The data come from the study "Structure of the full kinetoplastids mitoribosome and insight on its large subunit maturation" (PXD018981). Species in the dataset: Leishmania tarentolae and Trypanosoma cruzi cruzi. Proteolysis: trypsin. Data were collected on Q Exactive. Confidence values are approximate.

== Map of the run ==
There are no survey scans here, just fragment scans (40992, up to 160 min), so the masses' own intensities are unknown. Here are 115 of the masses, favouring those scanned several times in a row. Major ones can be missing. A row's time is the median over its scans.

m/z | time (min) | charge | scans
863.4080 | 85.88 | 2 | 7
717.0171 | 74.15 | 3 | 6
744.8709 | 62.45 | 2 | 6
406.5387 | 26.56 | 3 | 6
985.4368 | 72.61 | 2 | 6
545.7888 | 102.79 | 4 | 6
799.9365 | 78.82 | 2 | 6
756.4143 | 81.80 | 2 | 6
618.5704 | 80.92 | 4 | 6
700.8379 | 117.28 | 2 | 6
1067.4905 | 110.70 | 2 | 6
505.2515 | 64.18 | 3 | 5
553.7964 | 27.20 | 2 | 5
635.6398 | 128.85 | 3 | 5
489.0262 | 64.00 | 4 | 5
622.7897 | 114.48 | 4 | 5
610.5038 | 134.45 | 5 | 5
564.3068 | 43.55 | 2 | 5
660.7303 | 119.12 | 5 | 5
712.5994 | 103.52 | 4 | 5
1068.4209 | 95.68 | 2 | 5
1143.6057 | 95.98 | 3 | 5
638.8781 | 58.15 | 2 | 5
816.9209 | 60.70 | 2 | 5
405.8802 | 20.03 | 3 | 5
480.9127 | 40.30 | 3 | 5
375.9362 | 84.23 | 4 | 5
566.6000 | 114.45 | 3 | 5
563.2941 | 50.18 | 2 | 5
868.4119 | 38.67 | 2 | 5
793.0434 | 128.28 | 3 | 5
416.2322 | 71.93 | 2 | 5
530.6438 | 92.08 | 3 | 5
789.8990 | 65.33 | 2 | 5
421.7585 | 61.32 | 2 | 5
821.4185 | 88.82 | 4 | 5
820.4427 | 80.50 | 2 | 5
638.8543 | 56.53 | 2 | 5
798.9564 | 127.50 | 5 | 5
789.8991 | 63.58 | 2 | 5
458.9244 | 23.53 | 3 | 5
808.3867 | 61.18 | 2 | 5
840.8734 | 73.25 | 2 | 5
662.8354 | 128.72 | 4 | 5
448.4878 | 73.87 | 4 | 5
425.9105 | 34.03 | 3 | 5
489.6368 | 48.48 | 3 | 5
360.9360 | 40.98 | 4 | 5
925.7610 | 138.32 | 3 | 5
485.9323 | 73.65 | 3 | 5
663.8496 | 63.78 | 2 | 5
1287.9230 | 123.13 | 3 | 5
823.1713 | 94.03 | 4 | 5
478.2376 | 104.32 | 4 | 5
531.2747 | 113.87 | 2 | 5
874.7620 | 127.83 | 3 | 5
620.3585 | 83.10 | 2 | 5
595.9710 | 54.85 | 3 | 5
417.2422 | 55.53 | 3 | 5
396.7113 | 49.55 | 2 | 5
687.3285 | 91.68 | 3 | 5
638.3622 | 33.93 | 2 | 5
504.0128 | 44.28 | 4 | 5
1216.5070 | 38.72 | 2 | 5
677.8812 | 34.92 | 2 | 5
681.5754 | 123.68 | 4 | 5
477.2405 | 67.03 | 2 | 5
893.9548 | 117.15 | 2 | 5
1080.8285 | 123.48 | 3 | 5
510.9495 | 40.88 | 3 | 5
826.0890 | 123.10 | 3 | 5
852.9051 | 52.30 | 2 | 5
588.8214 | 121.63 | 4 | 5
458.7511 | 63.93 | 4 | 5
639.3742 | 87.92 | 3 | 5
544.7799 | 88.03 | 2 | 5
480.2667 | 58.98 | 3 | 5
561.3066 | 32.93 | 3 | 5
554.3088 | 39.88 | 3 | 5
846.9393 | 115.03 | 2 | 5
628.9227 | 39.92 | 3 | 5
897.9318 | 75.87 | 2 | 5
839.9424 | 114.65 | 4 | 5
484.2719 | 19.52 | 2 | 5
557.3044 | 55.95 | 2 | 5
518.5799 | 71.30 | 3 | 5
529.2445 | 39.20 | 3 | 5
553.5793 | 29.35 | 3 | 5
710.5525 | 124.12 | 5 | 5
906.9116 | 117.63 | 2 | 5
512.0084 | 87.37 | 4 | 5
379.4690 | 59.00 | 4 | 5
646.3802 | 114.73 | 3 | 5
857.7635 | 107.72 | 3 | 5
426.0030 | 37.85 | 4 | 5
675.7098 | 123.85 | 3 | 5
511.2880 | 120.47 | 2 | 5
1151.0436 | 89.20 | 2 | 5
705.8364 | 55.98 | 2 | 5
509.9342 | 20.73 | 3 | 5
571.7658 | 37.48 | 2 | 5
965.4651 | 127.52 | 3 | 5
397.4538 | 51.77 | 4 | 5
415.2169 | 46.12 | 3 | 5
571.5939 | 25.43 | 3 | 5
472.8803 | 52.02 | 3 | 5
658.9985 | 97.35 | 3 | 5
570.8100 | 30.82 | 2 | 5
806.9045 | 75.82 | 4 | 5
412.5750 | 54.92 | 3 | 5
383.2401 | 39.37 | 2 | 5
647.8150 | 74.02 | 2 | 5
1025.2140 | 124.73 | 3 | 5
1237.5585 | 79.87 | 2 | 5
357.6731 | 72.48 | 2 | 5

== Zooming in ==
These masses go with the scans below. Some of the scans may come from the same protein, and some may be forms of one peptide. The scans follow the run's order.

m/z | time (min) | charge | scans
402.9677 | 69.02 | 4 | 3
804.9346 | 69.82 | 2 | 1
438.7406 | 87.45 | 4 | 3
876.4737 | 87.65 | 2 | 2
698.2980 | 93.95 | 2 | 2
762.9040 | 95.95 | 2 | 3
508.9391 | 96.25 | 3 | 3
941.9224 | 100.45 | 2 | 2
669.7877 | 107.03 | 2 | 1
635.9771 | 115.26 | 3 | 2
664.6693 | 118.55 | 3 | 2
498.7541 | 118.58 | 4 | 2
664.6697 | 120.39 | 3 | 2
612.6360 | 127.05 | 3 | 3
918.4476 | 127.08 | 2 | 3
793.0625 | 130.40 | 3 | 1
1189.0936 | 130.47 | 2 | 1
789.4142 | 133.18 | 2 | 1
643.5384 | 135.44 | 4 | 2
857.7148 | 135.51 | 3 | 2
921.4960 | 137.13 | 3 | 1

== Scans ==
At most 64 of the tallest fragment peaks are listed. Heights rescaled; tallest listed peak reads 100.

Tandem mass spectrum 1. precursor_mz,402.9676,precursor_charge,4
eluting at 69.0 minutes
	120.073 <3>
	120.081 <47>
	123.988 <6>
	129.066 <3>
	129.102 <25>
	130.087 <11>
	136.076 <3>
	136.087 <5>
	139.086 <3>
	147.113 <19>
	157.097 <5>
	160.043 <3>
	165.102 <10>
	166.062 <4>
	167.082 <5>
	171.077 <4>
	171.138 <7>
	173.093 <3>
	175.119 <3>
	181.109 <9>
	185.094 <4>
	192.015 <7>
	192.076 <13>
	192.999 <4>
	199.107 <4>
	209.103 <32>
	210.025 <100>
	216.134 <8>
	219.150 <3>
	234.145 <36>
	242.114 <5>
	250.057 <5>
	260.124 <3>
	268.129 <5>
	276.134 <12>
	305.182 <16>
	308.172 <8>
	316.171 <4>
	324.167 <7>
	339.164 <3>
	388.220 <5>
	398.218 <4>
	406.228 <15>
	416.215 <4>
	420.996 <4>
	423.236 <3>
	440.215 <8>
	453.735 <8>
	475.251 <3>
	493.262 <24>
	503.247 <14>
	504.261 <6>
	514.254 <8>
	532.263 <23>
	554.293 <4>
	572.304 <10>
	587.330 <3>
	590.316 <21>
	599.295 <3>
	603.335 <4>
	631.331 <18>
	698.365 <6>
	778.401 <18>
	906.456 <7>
Proposed sequence: AHVSHVFQLPSTASK 99%
Annotated peaks: 147.113 = y1 +K; 234.145 = y2 +S; 305.182 = y3 +A; 406.228 = y4 +T; 493.262 = y5 +S; 590.316 = y6 +P; 209.103 = b2 +AH; 308.172 = b3 +V; 532.263 = b5 +SH; 631.331 = b6 +V; 316.171 = b6^2; 778.401 = b7 +F; 906.456 = b8 +Q; 453.735 = b8^2; 129.102 = y1-18; 130.087 = y1-17; 216.134 = y2-18; 388.220 = y4-18; 475.251 = y5-18; 572.304 = y6-18; 514.254 = b5-18; 181.109 = a2; 603.335 = a6; 157.097 = int(PS-28); 167.082 = int(PS-18); 173.093 = int(TA); 185.094 = int(PS); 242.114 = int(STA-18); 260.124 = int(STA); 276.134 = int(FQ); 324.167 = int(HVS); 423.236 = int(VSHV); 120.081 = immonium F

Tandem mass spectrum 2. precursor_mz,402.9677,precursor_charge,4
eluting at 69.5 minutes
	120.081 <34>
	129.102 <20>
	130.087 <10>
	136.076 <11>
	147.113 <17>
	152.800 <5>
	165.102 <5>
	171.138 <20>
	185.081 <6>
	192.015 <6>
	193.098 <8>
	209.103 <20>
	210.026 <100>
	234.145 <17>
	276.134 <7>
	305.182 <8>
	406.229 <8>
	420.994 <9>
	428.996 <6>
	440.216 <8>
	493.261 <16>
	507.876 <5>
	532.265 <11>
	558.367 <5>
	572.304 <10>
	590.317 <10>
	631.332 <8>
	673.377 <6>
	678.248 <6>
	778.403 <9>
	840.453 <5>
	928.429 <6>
Same precursor as scan 1 and at about the same time. Shared peaks include scan 1's b6, b7, y1, y2, y3, y4, y5 and y6.
Proposed sequence: AHVSHVFQLPSTASK 99%
Annotated peaks: 147.113 = y1 +K; 234.145 = y2 +S; 305.182 = y3 +A; 406.229 = y4 +T; 493.261 = y5 +S; 590.317 = y6 +P; 209.103 = b2 +AH; 532.265 = b5 +VSH; 631.332 = b6 +V; 778.403 = b7 +F; 129.102 = y1-18; 130.087 = y1-17; 572.304 = y6-18; 276.134 = int(FQ); 120.081 = immonium F

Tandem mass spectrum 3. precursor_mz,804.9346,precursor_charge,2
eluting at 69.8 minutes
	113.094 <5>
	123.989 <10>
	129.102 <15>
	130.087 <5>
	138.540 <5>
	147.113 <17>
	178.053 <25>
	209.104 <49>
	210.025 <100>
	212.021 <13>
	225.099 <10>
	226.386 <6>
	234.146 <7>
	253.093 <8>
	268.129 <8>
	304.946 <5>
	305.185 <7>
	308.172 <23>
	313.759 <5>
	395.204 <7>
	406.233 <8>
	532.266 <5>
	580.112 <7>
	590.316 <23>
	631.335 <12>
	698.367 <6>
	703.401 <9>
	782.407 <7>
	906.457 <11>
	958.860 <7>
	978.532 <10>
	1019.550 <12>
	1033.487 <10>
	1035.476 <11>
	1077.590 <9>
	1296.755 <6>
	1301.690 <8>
Same neutral mass as scan 2, in a different charge state and at about the same time. The peaks in common include scan 2's b2, b5, b6, y1, y2, y3, y4 and y6.
Proposed sequence: AHVSHVFQLPSTASK 90%
Annotated peaks: 147.113 = y1 +K; 234.146 = y2 +S; 305.185 = y3 +A; 406.233 = y4 +T; 590.316 = y6 +PS; 703.401 = y7 +L; 978.532 = y9 +FQ; 1077.590 = y10 +V; 1301.690 = y12 +SH; 209.104 = b2 +AH; 308.172 = b3 +V; 395.204 = b4 +S; 532.266 = b5 +H; 631.335 = b6 +V; 906.457 = b8 +FQ; 1019.550 = b9 +L; 129.102 = y1-18; 130.087 = y1-17; 225.099 = int(SH)

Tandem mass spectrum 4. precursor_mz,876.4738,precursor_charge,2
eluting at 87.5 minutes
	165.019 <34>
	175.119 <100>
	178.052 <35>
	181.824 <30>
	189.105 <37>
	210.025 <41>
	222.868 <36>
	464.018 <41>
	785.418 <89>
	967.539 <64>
Proposed sequence: ARELLSDAATLEAVHR 60%; anything else 40%
Annotated peaks: 175.119 = y1 +R; 967.539 = y9; 785.418 = b7

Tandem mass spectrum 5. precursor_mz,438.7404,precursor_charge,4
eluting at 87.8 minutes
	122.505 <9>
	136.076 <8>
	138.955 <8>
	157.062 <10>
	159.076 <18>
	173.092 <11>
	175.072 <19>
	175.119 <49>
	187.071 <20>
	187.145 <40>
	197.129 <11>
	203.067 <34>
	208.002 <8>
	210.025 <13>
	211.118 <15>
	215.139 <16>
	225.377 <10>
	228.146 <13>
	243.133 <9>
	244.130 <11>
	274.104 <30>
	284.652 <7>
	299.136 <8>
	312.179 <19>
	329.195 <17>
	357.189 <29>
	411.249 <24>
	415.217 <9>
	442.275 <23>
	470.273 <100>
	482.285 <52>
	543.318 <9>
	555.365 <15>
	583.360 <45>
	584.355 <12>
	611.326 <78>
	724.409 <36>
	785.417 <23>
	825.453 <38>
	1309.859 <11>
Proposed sequence: ARELLSDAATLEAVHR 99%
Annotated peaks: 175.119 = y1 +R; 312.179 = y2 +H; 411.249 = y3 +V; 482.285 = y4 +A; 611.326 = y5 +E; 724.409 = y6 +L; 825.453 = y7 +T; 228.146 = b2 +AR; 357.189 = b3 +E; 470.273 = b4 +L; 583.360 = b5 +L; 785.417 = b7 +SD; 211.118 = b2-17; 329.195 = a3; 442.275 = a4; 555.365 = a5; 159.076 = int(DA-28); 173.092 = int(AT); 175.072 = int(SD-28); 187.071 = int(DA); 187.145 = int(TL-28); 197.129 = int(TL-18); 203.067 = int(SD); 215.139 = int(TL); 243.133 = int(EL); 244.130 = int(AAT); 274.104 = int(SDA); 415.217 = int(ATLE)

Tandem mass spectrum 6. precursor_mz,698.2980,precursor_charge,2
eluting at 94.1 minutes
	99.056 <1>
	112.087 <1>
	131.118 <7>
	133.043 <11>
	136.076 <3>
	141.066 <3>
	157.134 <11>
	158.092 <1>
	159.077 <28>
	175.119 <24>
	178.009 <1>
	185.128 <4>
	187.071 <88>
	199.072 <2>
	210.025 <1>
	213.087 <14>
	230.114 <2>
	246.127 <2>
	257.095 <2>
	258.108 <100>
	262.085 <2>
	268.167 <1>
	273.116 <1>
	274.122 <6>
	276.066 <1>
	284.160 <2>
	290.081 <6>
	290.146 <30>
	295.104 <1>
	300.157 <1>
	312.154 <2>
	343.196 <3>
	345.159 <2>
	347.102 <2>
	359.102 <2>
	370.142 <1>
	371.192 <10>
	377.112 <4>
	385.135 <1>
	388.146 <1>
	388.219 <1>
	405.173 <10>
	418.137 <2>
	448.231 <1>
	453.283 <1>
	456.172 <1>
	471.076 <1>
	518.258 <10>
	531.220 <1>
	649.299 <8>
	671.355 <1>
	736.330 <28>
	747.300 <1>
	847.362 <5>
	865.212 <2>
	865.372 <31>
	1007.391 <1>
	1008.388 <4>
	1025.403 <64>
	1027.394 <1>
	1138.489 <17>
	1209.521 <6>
Proposed sequence: DAALC[Carbamidomethyl]ESMLDDR 99%
Annotated peaks: 175.119 = y1 +R; 290.146 = y2 +D; 405.173 = y3 +D; 518.258 = y4 +L; 649.299 = y5 +M; 736.330 = y6 +S; 865.372 = y7 +E; 1025.403 = y8 +C[Carbamidomethyl]; 1138.489 = y9 +L; 1209.521 = y10 +A; 187.071 = b2 +DA; 258.108 = b3 +A; 371.192 = b4 +L; 531.220 = b5 +C[Carbamidomethyl]; 747.300 = b7 +ES; 158.092 = y1-17; 273.116 = y2-17; 388.146 = y3-17; 847.362 = y7-18; 1007.391 = y8-18; 159.077 = a2; 230.114 = a3; 343.196 = a4; 157.134 = int(AL-28); 185.128 = int(AL); 246.127 = int(LC[Carbamidomethyl]-28); 262.085 = int(C[Carbamidomethyl]E-28); 274.122 = int(LC[Carbamidomethyl]); 290.081 = int(C[Carbamidomethyl]E); 345.159 = int(ALC[Carbamidomethyl]); 359.102 = int(C[Carbamidomethyl]ES-18); 377.112 = int(C[Carbamidomethyl]ES); 112.087 = immonium R-17; 133.043 = immonium C(cam)

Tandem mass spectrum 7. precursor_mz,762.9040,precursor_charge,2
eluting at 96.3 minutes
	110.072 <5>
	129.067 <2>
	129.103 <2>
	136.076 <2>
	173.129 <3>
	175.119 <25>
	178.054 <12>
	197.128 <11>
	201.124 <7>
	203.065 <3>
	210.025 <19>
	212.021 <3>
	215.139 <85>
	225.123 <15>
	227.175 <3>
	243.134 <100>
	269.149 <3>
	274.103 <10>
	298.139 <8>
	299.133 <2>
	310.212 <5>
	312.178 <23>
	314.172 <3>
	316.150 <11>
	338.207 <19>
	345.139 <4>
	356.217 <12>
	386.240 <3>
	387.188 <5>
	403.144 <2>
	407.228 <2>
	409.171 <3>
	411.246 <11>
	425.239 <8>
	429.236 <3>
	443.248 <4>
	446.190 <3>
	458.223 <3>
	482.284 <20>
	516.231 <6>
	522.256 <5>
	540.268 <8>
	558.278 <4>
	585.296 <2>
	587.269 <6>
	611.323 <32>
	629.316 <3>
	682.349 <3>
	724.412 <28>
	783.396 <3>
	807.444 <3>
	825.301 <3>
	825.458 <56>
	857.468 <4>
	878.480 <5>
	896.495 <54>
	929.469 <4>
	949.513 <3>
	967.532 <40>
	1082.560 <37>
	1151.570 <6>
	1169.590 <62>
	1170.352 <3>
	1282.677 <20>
Against scan 5, this peptide measures about 227.14 Da lighter. Shared peaks include scan 5's y1, y2, y3, y4, y5, y6 and y7. Moved by the same mass: scan 5's b4 to 243.134 (b2 here), b5 to 356.217 (b3 here), b7 to 558.278 (b5 here).
Proposed sequence: ELLSDAATLEAVHR 99%
Annotated peaks: 175.119 = y1 +R; 312.178 = y2 +H; 411.246 = y3 +V; 482.284 = y4 +A; 611.323 = y5 +E; 724.412 = y6 +L; 825.458 = y7 +T; 896.495 = y8 +A; 967.532 = y9 +A; 1082.560 = y10 +D; 1169.590 = y11 +S; 585.296 = y11^2; 1282.677 = y12 +L; 243.134 = b2 +EL; 356.217 = b3 +L; 443.248 = b4 +S; 558.278 = b5 +D; 629.316 = b6 +A; 807.444 = y7-18; 878.480 = y8-18; 225.123 = b2-18; 338.207 = b3-18; 425.239 = b4-18; 540.268 = b5-18; 783.396 = b8-18; 215.139 = a2; 173.129 = int(LS-28); 201.124 = int(LS); 203.065 = int(SD); 227.175 = int(LL); 274.103 = int(SDA); 298.139 = int(LSD-18); 314.172 = int(LEA); 316.150 = int(LSD); 345.139 = int(SDAA); 387.188 = int(LSDA); 429.236 = int(LLSD); 110.072 = immonium H

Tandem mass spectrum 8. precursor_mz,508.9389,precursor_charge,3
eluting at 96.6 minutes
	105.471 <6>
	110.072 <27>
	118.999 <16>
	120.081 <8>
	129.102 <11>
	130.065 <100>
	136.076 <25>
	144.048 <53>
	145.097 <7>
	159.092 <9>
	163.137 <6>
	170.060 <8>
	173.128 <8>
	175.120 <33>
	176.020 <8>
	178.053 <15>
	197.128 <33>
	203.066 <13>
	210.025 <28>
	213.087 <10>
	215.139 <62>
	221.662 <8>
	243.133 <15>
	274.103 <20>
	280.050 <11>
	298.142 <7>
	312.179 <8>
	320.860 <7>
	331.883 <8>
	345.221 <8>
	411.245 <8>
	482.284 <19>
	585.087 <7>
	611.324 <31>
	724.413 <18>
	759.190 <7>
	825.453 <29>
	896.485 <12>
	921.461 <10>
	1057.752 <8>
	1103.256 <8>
The same neutral mass as scan 7, at another charge and at about the same time. Recurring here: that scan's y1, y2, y3, y4, y5, y6, y7 and y8.
Proposed sequence: ELLSDAATLEAVHR 99%
Annotated peaks: 175.120 = y1 +R; 312.179 = y2 +H; 411.245 = y3 +V; 482.284 = y4 +A; 611.324 = y5 +E; 724.413 = y6 +L; 825.453 = y7 +T; 896.485 = y8 +A; 243.133 = b2 +EL; 215.139 = a2; 274.103 = int(SDA); 110.072 = immonium H

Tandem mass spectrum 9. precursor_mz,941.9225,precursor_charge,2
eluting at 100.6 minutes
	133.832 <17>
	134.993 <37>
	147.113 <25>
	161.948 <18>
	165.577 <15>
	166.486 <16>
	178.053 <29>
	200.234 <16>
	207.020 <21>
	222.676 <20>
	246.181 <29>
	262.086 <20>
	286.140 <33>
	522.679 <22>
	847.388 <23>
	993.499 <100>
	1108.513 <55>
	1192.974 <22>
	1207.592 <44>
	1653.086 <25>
Proposed sequence: ADVENM[Oxidation]VDPFDSTAEVK 90%
Annotated peaks: 147.113 = y1 +K; 246.181 = y2 +V; 993.499 = y9; 1108.513 = y10 +D; 1207.592 = y11 +V; 286.140 = b3 +ADV; 262.086 = int(NM[Oxidation])

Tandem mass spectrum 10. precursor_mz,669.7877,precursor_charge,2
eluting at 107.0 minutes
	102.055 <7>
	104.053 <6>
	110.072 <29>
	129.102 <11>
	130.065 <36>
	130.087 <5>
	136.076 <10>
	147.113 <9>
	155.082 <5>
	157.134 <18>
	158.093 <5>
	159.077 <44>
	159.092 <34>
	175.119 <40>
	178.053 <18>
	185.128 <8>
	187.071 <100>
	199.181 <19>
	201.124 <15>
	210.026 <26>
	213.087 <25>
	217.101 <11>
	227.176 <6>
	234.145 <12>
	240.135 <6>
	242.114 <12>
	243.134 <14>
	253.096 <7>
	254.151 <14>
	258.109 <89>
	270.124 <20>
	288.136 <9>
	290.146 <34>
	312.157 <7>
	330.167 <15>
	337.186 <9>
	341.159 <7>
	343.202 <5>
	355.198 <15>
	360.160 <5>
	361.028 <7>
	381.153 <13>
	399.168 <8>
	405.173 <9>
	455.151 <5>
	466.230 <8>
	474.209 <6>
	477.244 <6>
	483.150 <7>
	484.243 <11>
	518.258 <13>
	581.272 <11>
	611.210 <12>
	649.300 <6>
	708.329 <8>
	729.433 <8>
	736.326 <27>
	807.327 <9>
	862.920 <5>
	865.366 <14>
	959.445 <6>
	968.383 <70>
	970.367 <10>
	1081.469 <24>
Against scan 6, the neutral mass is about 57.02 Da lighter. The peaks in common include scan 6's b3, y1, y2, y3, y4, y5, y6 and y7. Shifted by that mass: scan 6's y8 to 968.383, y9 to 1081.469.
Proposed sequence: DAALCESMLDDR 99%
Annotated peaks: 175.119 = y1 +R; 290.146 = y2 +D; 405.173 = y3 +D; 518.258 = y4 +L; 649.300 = y5 +M; 736.326 = y6 +S; 865.366 = y7 +E; 968.383 = y8 +C; 1081.469 = y9 +L; 187.071 = b2 +DA; 258.109 = b3 +A; 158.093 = y1-17; 159.077 = a2; 157.134 = int(AL-28); 185.128 = int(AL); 217.101 = int(LC); 288.136 = int(ALC); 360.160 = int(MLD); 102.055 = immonium E; 104.053 = immonium M

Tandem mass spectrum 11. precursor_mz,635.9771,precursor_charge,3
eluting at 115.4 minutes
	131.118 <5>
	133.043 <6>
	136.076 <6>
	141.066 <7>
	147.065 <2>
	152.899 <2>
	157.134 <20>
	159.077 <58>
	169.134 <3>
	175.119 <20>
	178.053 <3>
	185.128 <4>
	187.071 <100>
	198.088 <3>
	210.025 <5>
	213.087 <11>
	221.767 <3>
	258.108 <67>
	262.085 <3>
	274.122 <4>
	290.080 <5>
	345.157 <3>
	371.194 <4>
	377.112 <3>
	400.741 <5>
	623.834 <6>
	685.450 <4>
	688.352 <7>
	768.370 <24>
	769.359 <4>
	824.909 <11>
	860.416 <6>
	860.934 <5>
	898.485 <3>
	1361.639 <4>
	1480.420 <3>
Relative to scan 6, the neutral mass is about 510.33 Da heavier. The peaks in common include scan 6's b2, b3, b4 and y1.
Proposed sequence: DAALC[Carbamidomethyl]ESMLDDRQLLR 99%
Annotated peaks: 175.119 = y1 +R; 685.450 = y5; 400.741 = y6^2 +D; 623.834 = y10^2; 688.352 = y11^2 +E; 768.370 = y12^2 +C[Carbamidomethyl]; 824.909 = y13^2 +L; 187.071 = b2 +DA; 258.108 = b3 +A; 371.194 = b4 +L; 898.485 = y7-17; 159.077 = a2; 157.134 = int(AL-28); 185.128 = int(AL); 262.085 = int(C[Carbamidomethyl]E-28); 274.122 = int(LC[Carbamidomethyl]); 290.080 = int(C[Carbamidomethyl]E); 345.157 = int(ALC[Carbamidomethyl]); 377.112 = int(C[Carbamidomethyl]ES); 133.043 = immonium C(cam)

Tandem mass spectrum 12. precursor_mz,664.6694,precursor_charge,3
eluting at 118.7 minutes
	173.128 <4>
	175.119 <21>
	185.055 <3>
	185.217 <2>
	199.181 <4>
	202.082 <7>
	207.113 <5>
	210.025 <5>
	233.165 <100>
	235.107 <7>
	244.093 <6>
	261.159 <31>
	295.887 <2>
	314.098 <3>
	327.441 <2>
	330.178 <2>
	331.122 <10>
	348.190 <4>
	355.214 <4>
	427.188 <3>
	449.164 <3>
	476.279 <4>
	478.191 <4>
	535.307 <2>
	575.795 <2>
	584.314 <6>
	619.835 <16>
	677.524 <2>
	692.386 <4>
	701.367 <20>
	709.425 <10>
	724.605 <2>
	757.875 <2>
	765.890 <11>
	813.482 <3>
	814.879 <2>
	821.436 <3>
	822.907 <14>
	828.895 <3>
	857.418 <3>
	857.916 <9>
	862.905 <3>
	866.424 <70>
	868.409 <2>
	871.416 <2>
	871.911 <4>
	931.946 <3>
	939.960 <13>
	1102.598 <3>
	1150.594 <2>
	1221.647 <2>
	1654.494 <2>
Proposed sequence: LFSNEYASEIEGALHRR 99%
Annotated peaks: 175.119 = y1 +R; 709.425 = y6; 355.214 = y6^2; 476.279 = y8^2 +IE; 584.314 = y10^2 +SE; 619.835 = y11^2 +A; 701.367 = y12^2 +Y; 765.890 = y13^2 +E; 822.907 = y14^2 +N; 866.424 = y15^2 +S; 939.960 = y16^2 +F; 261.159 = b2 +LF; 348.190 = b3 +S; 692.386 = y6-17; 821.436 = y7-17; 1150.594 = y10-17; 575.795 = y10-17^2; 1221.647 = y11-17; 857.418 = y15-18^2; 857.916 = y15-17^2; 330.178 = b3-18; 233.165 = a2; 202.082 = int(SN); 207.113 = int(FS-28); 235.107 = int(FS); 244.093 = int(NE); 478.191 = int(FSNE)

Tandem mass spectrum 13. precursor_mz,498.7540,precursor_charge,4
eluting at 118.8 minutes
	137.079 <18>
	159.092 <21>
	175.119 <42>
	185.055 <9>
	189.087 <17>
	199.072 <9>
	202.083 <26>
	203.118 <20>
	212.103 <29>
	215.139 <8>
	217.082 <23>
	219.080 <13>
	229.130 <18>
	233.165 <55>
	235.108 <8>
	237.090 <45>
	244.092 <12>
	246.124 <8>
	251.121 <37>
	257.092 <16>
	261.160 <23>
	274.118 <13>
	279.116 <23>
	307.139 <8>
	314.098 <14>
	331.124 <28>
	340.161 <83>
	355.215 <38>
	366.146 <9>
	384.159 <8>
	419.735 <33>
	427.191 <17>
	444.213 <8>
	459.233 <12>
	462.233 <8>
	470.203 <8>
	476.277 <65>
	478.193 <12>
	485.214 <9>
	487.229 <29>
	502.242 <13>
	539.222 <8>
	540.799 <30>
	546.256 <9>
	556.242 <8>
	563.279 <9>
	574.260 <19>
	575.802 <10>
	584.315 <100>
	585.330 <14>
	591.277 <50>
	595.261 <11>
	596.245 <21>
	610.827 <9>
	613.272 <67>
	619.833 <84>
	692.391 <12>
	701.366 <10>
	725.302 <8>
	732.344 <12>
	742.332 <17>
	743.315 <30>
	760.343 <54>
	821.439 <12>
The same neutral mass as scan 12, at another charge and at about the same time. The peaks in common include that scan's b2, y1, y6^2, y8^2, y10^2, y11^2 and y12^2.
Proposed sequence: LFSNEYASEIEGALHRR 99%
Annotated peaks: 175.119 = y1 +R; 355.215 = y6^2; 419.735 = y7^2 +E; 476.277 = y8^2 +I; 540.799 = y9^2 +E; 584.315 = y10^2 +S; 619.833 = y11^2 +A; 701.366 = y12^2 +Y; 261.160 = b2 +LF; 462.233 = b4 +SN; 591.277 = b5 +E; 692.391 = y6-17; 821.439 = y7-17; 575.802 = y10-17^2; 610.827 = y11-18^2; 233.165 = a2; 563.279 = a5; 331.124 = int(SNE); 478.193 = int(FSNE)
Probable co-eluting peptide: WSPNQFMS/2 at m/z 498.72, with 237.090 = y2; 274.118 = b2; 384.159 = y3; 485.214 = b4; 613.272 = b5; 760.343 = b6

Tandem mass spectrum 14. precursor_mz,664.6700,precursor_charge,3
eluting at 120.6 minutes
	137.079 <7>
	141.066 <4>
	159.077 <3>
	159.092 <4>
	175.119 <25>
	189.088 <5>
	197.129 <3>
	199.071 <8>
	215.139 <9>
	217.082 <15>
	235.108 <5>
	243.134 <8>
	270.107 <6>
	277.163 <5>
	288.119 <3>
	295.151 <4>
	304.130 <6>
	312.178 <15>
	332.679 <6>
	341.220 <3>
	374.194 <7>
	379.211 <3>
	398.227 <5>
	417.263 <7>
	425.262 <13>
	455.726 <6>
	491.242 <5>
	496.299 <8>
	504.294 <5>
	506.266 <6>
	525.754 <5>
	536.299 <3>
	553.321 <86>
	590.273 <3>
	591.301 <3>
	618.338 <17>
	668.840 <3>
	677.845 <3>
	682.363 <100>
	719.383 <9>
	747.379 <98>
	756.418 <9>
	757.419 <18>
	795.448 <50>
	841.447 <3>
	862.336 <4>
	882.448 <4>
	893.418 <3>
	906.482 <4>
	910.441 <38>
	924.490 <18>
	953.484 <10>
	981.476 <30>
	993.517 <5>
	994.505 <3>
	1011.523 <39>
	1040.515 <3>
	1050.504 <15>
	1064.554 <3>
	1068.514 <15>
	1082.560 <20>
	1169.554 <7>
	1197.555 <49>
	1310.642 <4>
Proposed sequence: RLFSNEYASEIEGALHR 99%
Annotated peaks: 175.119 = y1 +R; 312.178 = y2 +H; 425.262 = y3 +L; 496.299 = y4 +A; 553.321 = y5 +G; 277.163 = y5^2; 682.363 = y6 +E; 795.448 = y7 +I; 398.227 = y7^2; 924.490 = y8 +E; 1011.523 = y9 +S; 506.266 = y9^2; 1082.560 = y10 +A; 417.263 = b3 +RLF; 504.294 = b4 +S; 618.338 = b5 +N; 747.379 = b6 +E; 374.194 = b6^2; 910.441 = b7 +Y; 455.726 = b7^2; 981.476 = b8 +A; 491.242 = b8^2; 1068.514 = b9 +S; 1197.555 = b10 +E; 1310.642 = b11 +I; 295.151 = y2-17; 536.299 = y5-17; 332.679 = y6-18^2; 906.482 = y8-18; 993.517 = y9-18; 994.505 = y9-17; 1064.554 = y10-18; 893.418 = b7-17; 1050.504 = b9-18; 525.754 = b9-18^2; 590.273 = b10-18^2; 719.383 = a6; 882.448 = a7; 953.484 = a8; 1040.515 = a9; 1169.554 = a10; 141.066 = int(AS-18); 159.077 = int(AS); 189.088 = int(SE-28); 199.071 = int(SE-18); 215.139 = int(EI-28); 217.082 = int(SE); 235.108 = int(FS); 243.134 = int(EI); 270.107 = int(ASE-18); 288.119 = int(ASE); 379.211 = int(GALH)

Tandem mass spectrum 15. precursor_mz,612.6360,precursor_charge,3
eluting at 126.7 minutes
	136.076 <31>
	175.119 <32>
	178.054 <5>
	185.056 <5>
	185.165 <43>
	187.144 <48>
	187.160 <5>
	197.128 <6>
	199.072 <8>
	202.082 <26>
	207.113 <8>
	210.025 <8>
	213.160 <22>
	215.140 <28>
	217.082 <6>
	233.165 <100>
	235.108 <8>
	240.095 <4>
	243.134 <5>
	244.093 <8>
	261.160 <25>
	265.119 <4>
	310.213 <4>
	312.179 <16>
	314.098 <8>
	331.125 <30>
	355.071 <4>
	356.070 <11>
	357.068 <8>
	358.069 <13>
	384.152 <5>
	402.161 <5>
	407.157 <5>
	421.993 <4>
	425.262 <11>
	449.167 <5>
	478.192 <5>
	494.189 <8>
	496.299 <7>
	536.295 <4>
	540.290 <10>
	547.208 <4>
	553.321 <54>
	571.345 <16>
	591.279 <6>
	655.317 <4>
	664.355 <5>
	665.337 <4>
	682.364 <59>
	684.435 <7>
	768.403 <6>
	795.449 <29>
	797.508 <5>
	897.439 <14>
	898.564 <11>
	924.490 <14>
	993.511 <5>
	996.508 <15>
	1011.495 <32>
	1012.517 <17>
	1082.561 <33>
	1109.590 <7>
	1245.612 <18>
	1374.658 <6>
Relative to scan 12, the neutral mass is about 156.10 Da lighter. The peaks in common include that scan's b2 and y1. Moved by the same mass: that scan's y6 to 553.321 (y5 here).
Proposed sequence: LFSNEYASEIEGALHR 99%
Annotated peaks: 175.119 = y1 +R; 312.179 = y2 +H; 425.262 = y3 +L; 496.299 = y4 +A; 553.321 = y5 +G; 682.364 = y6 +E; 795.449 = y7 +I; 924.490 = y8 +E; 1082.561 = y10 +AS; 1374.658 = y12 +EY; 261.160 = b2 +LF; 591.279 = b5 +SNE; 536.295 = y5-17; 664.355 = y6-18; 665.337 = y6-17; 993.511 = y9-18; 233.165 = a2; 199.072 = int(SE-18); 202.082 = int(SN); 207.113 = int(FS-28); 215.140 = int(EI-28); 217.082 = int(SE); 235.108 = int(FS); 243.134 = int(EI); 244.093 = int(NE); 331.125 = int(SNE); 407.157 = int(NEY); 478.192 = int(FSNE); 494.189 = int(SNEY); 136.076 = immonium Y
Probable co-eluting peptide: LVLDGTQLVELDHIDR/3 at m/z 612.67, with 213.160 = b2; 540.290 = y4; 655.317 = y5; 768.403 = y6; 897.439 = y7; 996.508 = y8; 1109.590 = y9

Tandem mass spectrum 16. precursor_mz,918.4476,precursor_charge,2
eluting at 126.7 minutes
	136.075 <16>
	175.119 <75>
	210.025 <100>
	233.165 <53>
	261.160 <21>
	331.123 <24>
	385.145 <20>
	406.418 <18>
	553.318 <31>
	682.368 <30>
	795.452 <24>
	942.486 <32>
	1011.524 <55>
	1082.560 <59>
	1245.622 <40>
The same neutral mass as scan 15, in a different charge state and at about the same time. The peaks in common include that scan's b2, y1, y5, y6, y7 and y10.
Proposed sequence: LFSNEYASEIEGALHR 99%
Annotated peaks: 175.119 = y1 +R; 553.318 = y5; 682.368 = y6 +E; 795.452 = y7 +I; 1011.524 = y9 +SE; 1082.560 = y10 +A; 1245.622 = y11 +Y; 261.160 = b2 +LF; 233.165 = a2; 331.123 = int(SNE); 136.075 = immonium Y

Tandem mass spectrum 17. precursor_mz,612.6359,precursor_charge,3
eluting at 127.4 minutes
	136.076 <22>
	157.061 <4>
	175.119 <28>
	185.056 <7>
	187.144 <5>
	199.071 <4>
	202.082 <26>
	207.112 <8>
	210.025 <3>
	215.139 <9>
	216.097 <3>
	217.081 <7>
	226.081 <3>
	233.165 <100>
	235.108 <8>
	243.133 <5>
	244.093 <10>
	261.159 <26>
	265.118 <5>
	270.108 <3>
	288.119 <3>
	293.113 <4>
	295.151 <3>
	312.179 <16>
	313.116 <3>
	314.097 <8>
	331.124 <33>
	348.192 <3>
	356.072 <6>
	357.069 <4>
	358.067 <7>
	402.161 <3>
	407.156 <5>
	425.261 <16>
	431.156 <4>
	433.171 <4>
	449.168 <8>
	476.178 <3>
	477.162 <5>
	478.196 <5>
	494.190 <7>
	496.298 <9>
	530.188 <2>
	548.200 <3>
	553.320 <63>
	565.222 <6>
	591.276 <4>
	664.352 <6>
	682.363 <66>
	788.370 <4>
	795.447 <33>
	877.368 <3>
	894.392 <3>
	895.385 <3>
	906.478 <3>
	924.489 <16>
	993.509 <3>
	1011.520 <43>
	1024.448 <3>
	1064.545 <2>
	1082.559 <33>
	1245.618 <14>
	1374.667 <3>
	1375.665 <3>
The same precursor as scan 15. Recurring here: that scan's y3, y4, y5, y6, y7, y8, y10 and y12.
Proposed sequence: LFSNEYASEIEGALHR 99%
Annotated peaks: 175.119 = y1 +R; 312.179 = y2 +H; 425.261 = y3 +L; 496.298 = y4 +A; 553.320 = y5 +G; 682.363 = y6 +E; 795.447 = y7 +I; 924.489 = y8 +E; 1011.520 = y9 +S; 1082.559 = y10 +A; 1245.618 = y11 +Y; 1374.667 = y12 +E; 788.370 = y14^2 +SN; 261.159 = b2 +LF; 348.192 = b3 +S; 591.276 = b5 +NE; 295.151 = y2-17; 664.352 = y6-18; 906.478 = y8-18; 993.509 = y9-18; 1064.545 = y10-18; 894.392 = b8-18; 895.385 = b8-17; 233.165 = a2; 199.071 = int(SE-18); 202.082 = int(SN); 207.112 = int(FS-28); 215.139 = int(EI-28); 216.097 = int(NE-28); 217.081 = int(SE); 226.081 = int(NE-18); 235.108 = int(FS); 243.133 = int(EI); 244.093 = int(NE); 265.118 = int(EY-28); 270.108 = int(ASE-18); 288.119 = int(ASE); 293.113 = int(EY); 313.116 = int(SNE-18); 331.124 = int(SNE); 407.156 = int(NEY); 478.196 = int(FSNE); 494.190 = int(SNEY); 136.076 = immonium Y; 1375.665 = y12 isotope

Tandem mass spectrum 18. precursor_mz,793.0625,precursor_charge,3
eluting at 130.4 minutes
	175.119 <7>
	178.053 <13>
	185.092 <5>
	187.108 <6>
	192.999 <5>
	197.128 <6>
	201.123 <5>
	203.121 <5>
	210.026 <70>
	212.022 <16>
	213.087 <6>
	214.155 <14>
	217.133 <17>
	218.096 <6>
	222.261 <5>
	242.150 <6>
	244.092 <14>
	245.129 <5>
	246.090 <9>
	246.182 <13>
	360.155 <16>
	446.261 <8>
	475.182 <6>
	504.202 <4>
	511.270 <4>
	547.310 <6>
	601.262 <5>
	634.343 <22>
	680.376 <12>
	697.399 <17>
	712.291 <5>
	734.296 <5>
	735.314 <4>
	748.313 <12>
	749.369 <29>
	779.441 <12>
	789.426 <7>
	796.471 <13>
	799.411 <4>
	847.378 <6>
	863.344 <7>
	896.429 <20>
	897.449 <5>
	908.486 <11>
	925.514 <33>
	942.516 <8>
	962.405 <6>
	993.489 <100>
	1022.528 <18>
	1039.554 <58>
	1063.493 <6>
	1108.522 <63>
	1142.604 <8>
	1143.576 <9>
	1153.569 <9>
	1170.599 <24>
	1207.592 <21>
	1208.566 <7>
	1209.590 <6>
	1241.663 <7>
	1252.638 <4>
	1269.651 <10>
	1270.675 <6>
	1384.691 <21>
Compared with scan 9, this peptide measures about 494.34 Da heavier. The peaks in common include that scan's y2, y9, y10 and y11.
Proposed sequence: QLLRADVENMVDPFDSTAEVK 99%
Annotated peaks: 246.182 = y2 +VK; 446.261 = y4 +AE; 547.310 = y5 +T; 634.343 = y6 +S; 749.369 = y7 +D; 896.429 = y8 +F; 993.489 = y9 +P; 1108.522 = y10 +D; 1207.592 = y11 +V; 242.150 = b2 +QL; 697.399 = b6; 796.471 = b7 +V; 925.514 = b8 +E; 1039.554 = b9 +N; 1170.599 = b10 +M; 1384.691 = b12 +VD; 680.376 = b6-17; 779.441 = b7-17; 908.486 = b8-17; 1022.528 = b9-17; 511.270 = b9-18^2; 1153.569 = b10-17; 1252.638 = b11-17; 214.155 = a2; 1142.604 = a10; 185.092 = int(DP-28); 213.087 = int(DP); 217.133 = int(PF-28); 218.096 = int(NM-28); 244.092 = int(EN); 245.129 = int(PF); 246.090 = int(NM); 360.155 = int(DPF); 475.182 = int(DPFD)

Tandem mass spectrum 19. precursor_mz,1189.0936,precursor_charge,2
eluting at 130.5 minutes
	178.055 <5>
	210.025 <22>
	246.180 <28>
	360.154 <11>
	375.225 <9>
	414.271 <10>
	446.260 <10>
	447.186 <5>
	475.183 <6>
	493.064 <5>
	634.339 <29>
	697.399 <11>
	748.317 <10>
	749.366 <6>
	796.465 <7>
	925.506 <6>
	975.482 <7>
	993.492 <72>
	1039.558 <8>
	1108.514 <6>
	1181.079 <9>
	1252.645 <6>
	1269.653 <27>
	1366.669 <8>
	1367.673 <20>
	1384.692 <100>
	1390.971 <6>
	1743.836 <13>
The same neutral mass as scan 18, in a different charge state and at about the same time. Shared peaks include that scan's b9, b12, y2, y4, y6, y7, y9 and y10.
Proposed sequence: QLLRADVENMVDPFDSTAEVK 99%
Annotated peaks: 246.180 = y2 +VK; 375.225 = y3 +E; 446.260 = y4 +A; 634.339 = y6 +ST; 749.366 = y7 +D; 993.492 = y9 +PF; 1108.514 = y10 +D; 697.399 = b6; 796.465 = b7 +V; 925.506 = b8 +E; 1039.558 = b9 +N; 1269.653 = b11 +MV; 1384.692 = b12 +D; 1743.836 = b15 +PFD; 975.482 = y9-18; 1252.645 = b11-17; 1366.669 = b12-18; 1367.673 = b12-17; 360.154 = int(DPF); 447.186 = int(PFDS); 475.183 = int(DPFD)

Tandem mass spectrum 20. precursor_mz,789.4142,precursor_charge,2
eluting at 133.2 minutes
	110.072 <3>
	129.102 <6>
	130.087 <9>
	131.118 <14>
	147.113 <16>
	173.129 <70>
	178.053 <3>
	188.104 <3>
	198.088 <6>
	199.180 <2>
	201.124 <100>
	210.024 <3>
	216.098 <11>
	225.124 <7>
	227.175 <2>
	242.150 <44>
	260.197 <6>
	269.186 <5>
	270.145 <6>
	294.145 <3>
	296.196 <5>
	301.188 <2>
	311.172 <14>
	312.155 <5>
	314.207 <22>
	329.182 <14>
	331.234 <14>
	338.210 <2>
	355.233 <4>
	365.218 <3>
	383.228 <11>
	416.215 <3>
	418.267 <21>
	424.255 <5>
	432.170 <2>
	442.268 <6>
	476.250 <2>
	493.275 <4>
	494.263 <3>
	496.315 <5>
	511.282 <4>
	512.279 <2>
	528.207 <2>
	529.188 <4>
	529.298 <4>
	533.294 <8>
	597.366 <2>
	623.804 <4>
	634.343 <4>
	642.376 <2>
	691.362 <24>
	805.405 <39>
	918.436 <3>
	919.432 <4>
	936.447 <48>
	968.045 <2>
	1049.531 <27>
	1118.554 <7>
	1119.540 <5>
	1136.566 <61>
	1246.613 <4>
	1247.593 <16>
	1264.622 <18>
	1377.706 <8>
Proposed sequence: SLLQSLMNGTDSAIK 99%
Annotated peaks: 147.113 = y1 +K; 260.197 = y2 +I; 331.234 = y3 +A; 418.267 = y4 +S; 533.294 = y5 +D; 634.343 = y6 +T; 691.362 = y7 +G; 805.405 = y8 +N; 936.447 = y9 +M; 1049.531 = y10 +L; 1136.566 = y11 +S; 1264.622 = y12 +Q; 1377.706 = y13 +L; 201.124 = b2 +SL; 314.207 = b3 +L; 442.268 = b4 +Q; 529.298 = b5 +S; 642.376 = b6 +L; 1247.593 = b12; 129.102 = y1-18; 130.087 = y1-17; 918.436 = y9-18; 1118.554 = y11-18; 1119.540 = y11-17; 1246.613 = y12-18; 623.804 = y12-18^2; 296.196 = b3-18; 424.255 = b4-18; 173.129 = a2; 188.104 = int(QS-28); 198.088 = int(QS-18); 199.180 = int(LL-28); 216.098 = int(QS); 227.175 = int(LL); 242.150 = int(LQ); 311.172 = int(LQS-18); 329.182 = int(LQS); 355.233 = int(LLQ)

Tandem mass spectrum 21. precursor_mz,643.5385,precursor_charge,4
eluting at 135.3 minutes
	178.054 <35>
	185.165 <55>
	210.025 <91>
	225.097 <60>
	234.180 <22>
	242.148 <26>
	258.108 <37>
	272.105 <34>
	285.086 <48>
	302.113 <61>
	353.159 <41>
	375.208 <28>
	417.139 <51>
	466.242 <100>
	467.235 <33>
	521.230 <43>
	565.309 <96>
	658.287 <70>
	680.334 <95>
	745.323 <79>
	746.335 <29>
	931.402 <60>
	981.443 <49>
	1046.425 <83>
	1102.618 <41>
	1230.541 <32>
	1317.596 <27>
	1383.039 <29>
Proposed sequence: SHQLVDWDAAMSAIDWSHC[Carbamidomethyl]WR 99%
Annotated peaks: 521.230 = y3 +C[Carbamidomethyl]WR; 658.287 = y4 +H; 745.323 = y5 +S; 931.402 = y6 +W; 1046.425 = y7 +D; 1230.541 = y9 +AI; 1317.596 = y10 +S; 225.097 = b2 +SH; 353.159 = b3 +Q; 466.242 = b4 +L; 565.309 = b5 +V; 680.334 = b6 +D; 981.443 = b8 +WD; 242.148 = int(QL); 258.108 = int(DAA); 302.113 = int(DW); 417.139 = int(DWD)

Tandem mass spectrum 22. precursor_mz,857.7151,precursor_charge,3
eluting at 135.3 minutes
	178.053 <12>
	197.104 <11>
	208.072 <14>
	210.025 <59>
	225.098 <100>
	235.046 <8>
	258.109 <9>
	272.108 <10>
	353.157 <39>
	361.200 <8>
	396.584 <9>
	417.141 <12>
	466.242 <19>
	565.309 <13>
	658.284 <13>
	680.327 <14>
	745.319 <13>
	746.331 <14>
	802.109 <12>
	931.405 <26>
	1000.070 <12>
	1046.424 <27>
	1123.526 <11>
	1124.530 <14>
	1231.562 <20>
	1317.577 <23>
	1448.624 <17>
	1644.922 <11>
Same neutral mass as scan 21, in a different charge state and at about the same time. Recurring here: scan 21's b4, b5, b6, y4, y5, y6, y7 and y10.
Proposed sequence: SHQLVDWDAAMSAIDWSHC[Carbamidomethyl]WR 99%
Annotated peaks: 361.200 = y2 +WR; 658.284 = y4 +HC[Carbamidomethyl]; 745.319 = y5 +S; 931.405 = y6 +W; 1046.424 = y7 +D; 1317.577 = y10 +SAI; 1448.624 = y11 +M; 225.098 = b2 +SH; 353.157 = b3 +Q; 466.242 = b4 +L; 565.309 = b5 +V; 680.327 = b6 +D; 1123.526 = b10; 197.104 = a2; 258.109 = int(DAA); 417.141 = int(DWD); 1124.530 = b10 isotope

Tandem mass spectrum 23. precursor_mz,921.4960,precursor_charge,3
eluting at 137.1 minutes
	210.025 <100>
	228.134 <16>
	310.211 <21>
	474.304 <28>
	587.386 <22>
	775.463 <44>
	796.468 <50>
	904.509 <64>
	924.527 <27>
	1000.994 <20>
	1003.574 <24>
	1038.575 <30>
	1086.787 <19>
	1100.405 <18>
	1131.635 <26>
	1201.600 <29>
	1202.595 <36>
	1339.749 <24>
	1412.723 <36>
Proposed sequence: ARVEQLVQNLTSYEQVESTLSVLR 90%
Annotated peaks: 474.304 = y4; 587.386 = y5 +L; 775.463 = y7 +ST; 904.509 = y8 +E; 1003.574 = y9 +V; 1131.635 = y10 +Q; 796.468 = b7; 924.527 = b8 +Q; 1038.575 = b9 +N; 228.134 = int(VQ)

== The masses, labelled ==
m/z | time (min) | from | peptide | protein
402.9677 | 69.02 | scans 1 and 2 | AHVSHVFQLPSTASK | Uncharacterized protein (A0A640KK59)
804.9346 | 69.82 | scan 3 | AHVSHVFQLPSTASK | Uncharacterized protein (A0A640KK59)
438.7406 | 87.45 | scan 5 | ARELLSDAATLEAVHR | Uncharacterized protein (A0A640KK59)
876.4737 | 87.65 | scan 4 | ARELLSDAATLEAVHR (uncertain) | Uncharacterized protein (A0A640KK59), if the peptide is right
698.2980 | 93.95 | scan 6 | DAALC[Carbamidomethyl]ESMLDDR | Uncharacterized protein (A0A640KK59)
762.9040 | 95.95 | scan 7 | ELLSDAATLEAVHR | Uncharacterized protein (A0A640KK59)
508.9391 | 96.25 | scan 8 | ELLSDAATLEAVHR | Uncharacterized protein (A0A640KK59)
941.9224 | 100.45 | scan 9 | ADVENM[Oxidation]VDPFDSTAEVK | Uncharacterized protein (A0A640KK59)
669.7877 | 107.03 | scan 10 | DAALCESMLDDR | Uncharacterized protein (A0A640KK59)
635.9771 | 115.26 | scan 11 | DAALC[Carbamidomethyl]ESMLDDRQLLR | Uncharacterized protein (A0A640KK59)
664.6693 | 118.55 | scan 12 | LFSNEYASEIEGALHRR | Uncharacterized protein (A0A640KK59)
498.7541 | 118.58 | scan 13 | LFSNEYASEIEGALHRR | Uncharacterized protein (A0A640KK59)
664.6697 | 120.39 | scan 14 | RLFSNEYASEIEGALHR | Uncharacterized protein (A0A640KK59)
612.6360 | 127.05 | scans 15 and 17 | LFSNEYASEIEGALHR | Uncharacterized protein (A0A640KK59)
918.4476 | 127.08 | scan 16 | LFSNEYASEIEGALHR | Uncharacterized protein (A0A640KK59)
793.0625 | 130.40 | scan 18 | QLLRADVENMVDPFDSTAEVK | Uncharacterized protein (A0A640KK59)
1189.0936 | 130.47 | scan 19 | QLLRADVENMVDPFDSTAEVK | Uncharacterized protein (A0A640KK59)
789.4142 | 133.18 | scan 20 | SLLQSLMNGTDSAIK | Uncharacterized protein (A0A640KK59)
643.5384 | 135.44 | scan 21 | SHQLVDWDAAMSAIDWSHC[Carbamidomethyl]WR | Uncharacterized protein (A0A640KK59)
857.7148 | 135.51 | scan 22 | SHQLVDWDAAMSAIDWSHC[Carbamidomethyl]WR | Uncharacterized protein (A0A640KK59)
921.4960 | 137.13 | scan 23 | ARVEQLVQNLTSYEQVESTLSVLR | Uncharacterized protein (A0A640KK59)

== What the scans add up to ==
- Scans 1, 2, 3, 5, 6, 7, 8, 9, 10, 11, 12, 13, 14, 15, 16, 17, 18, 19, 20, 21, 22 and 23: 13 peptides of Uncharacterized protein (LtaPh_2706400, A0A640KK59). These scans cover residues 414-497, 500-515, 529-546 and 555-578 of its 891 residues. Scan 4 may belong here too.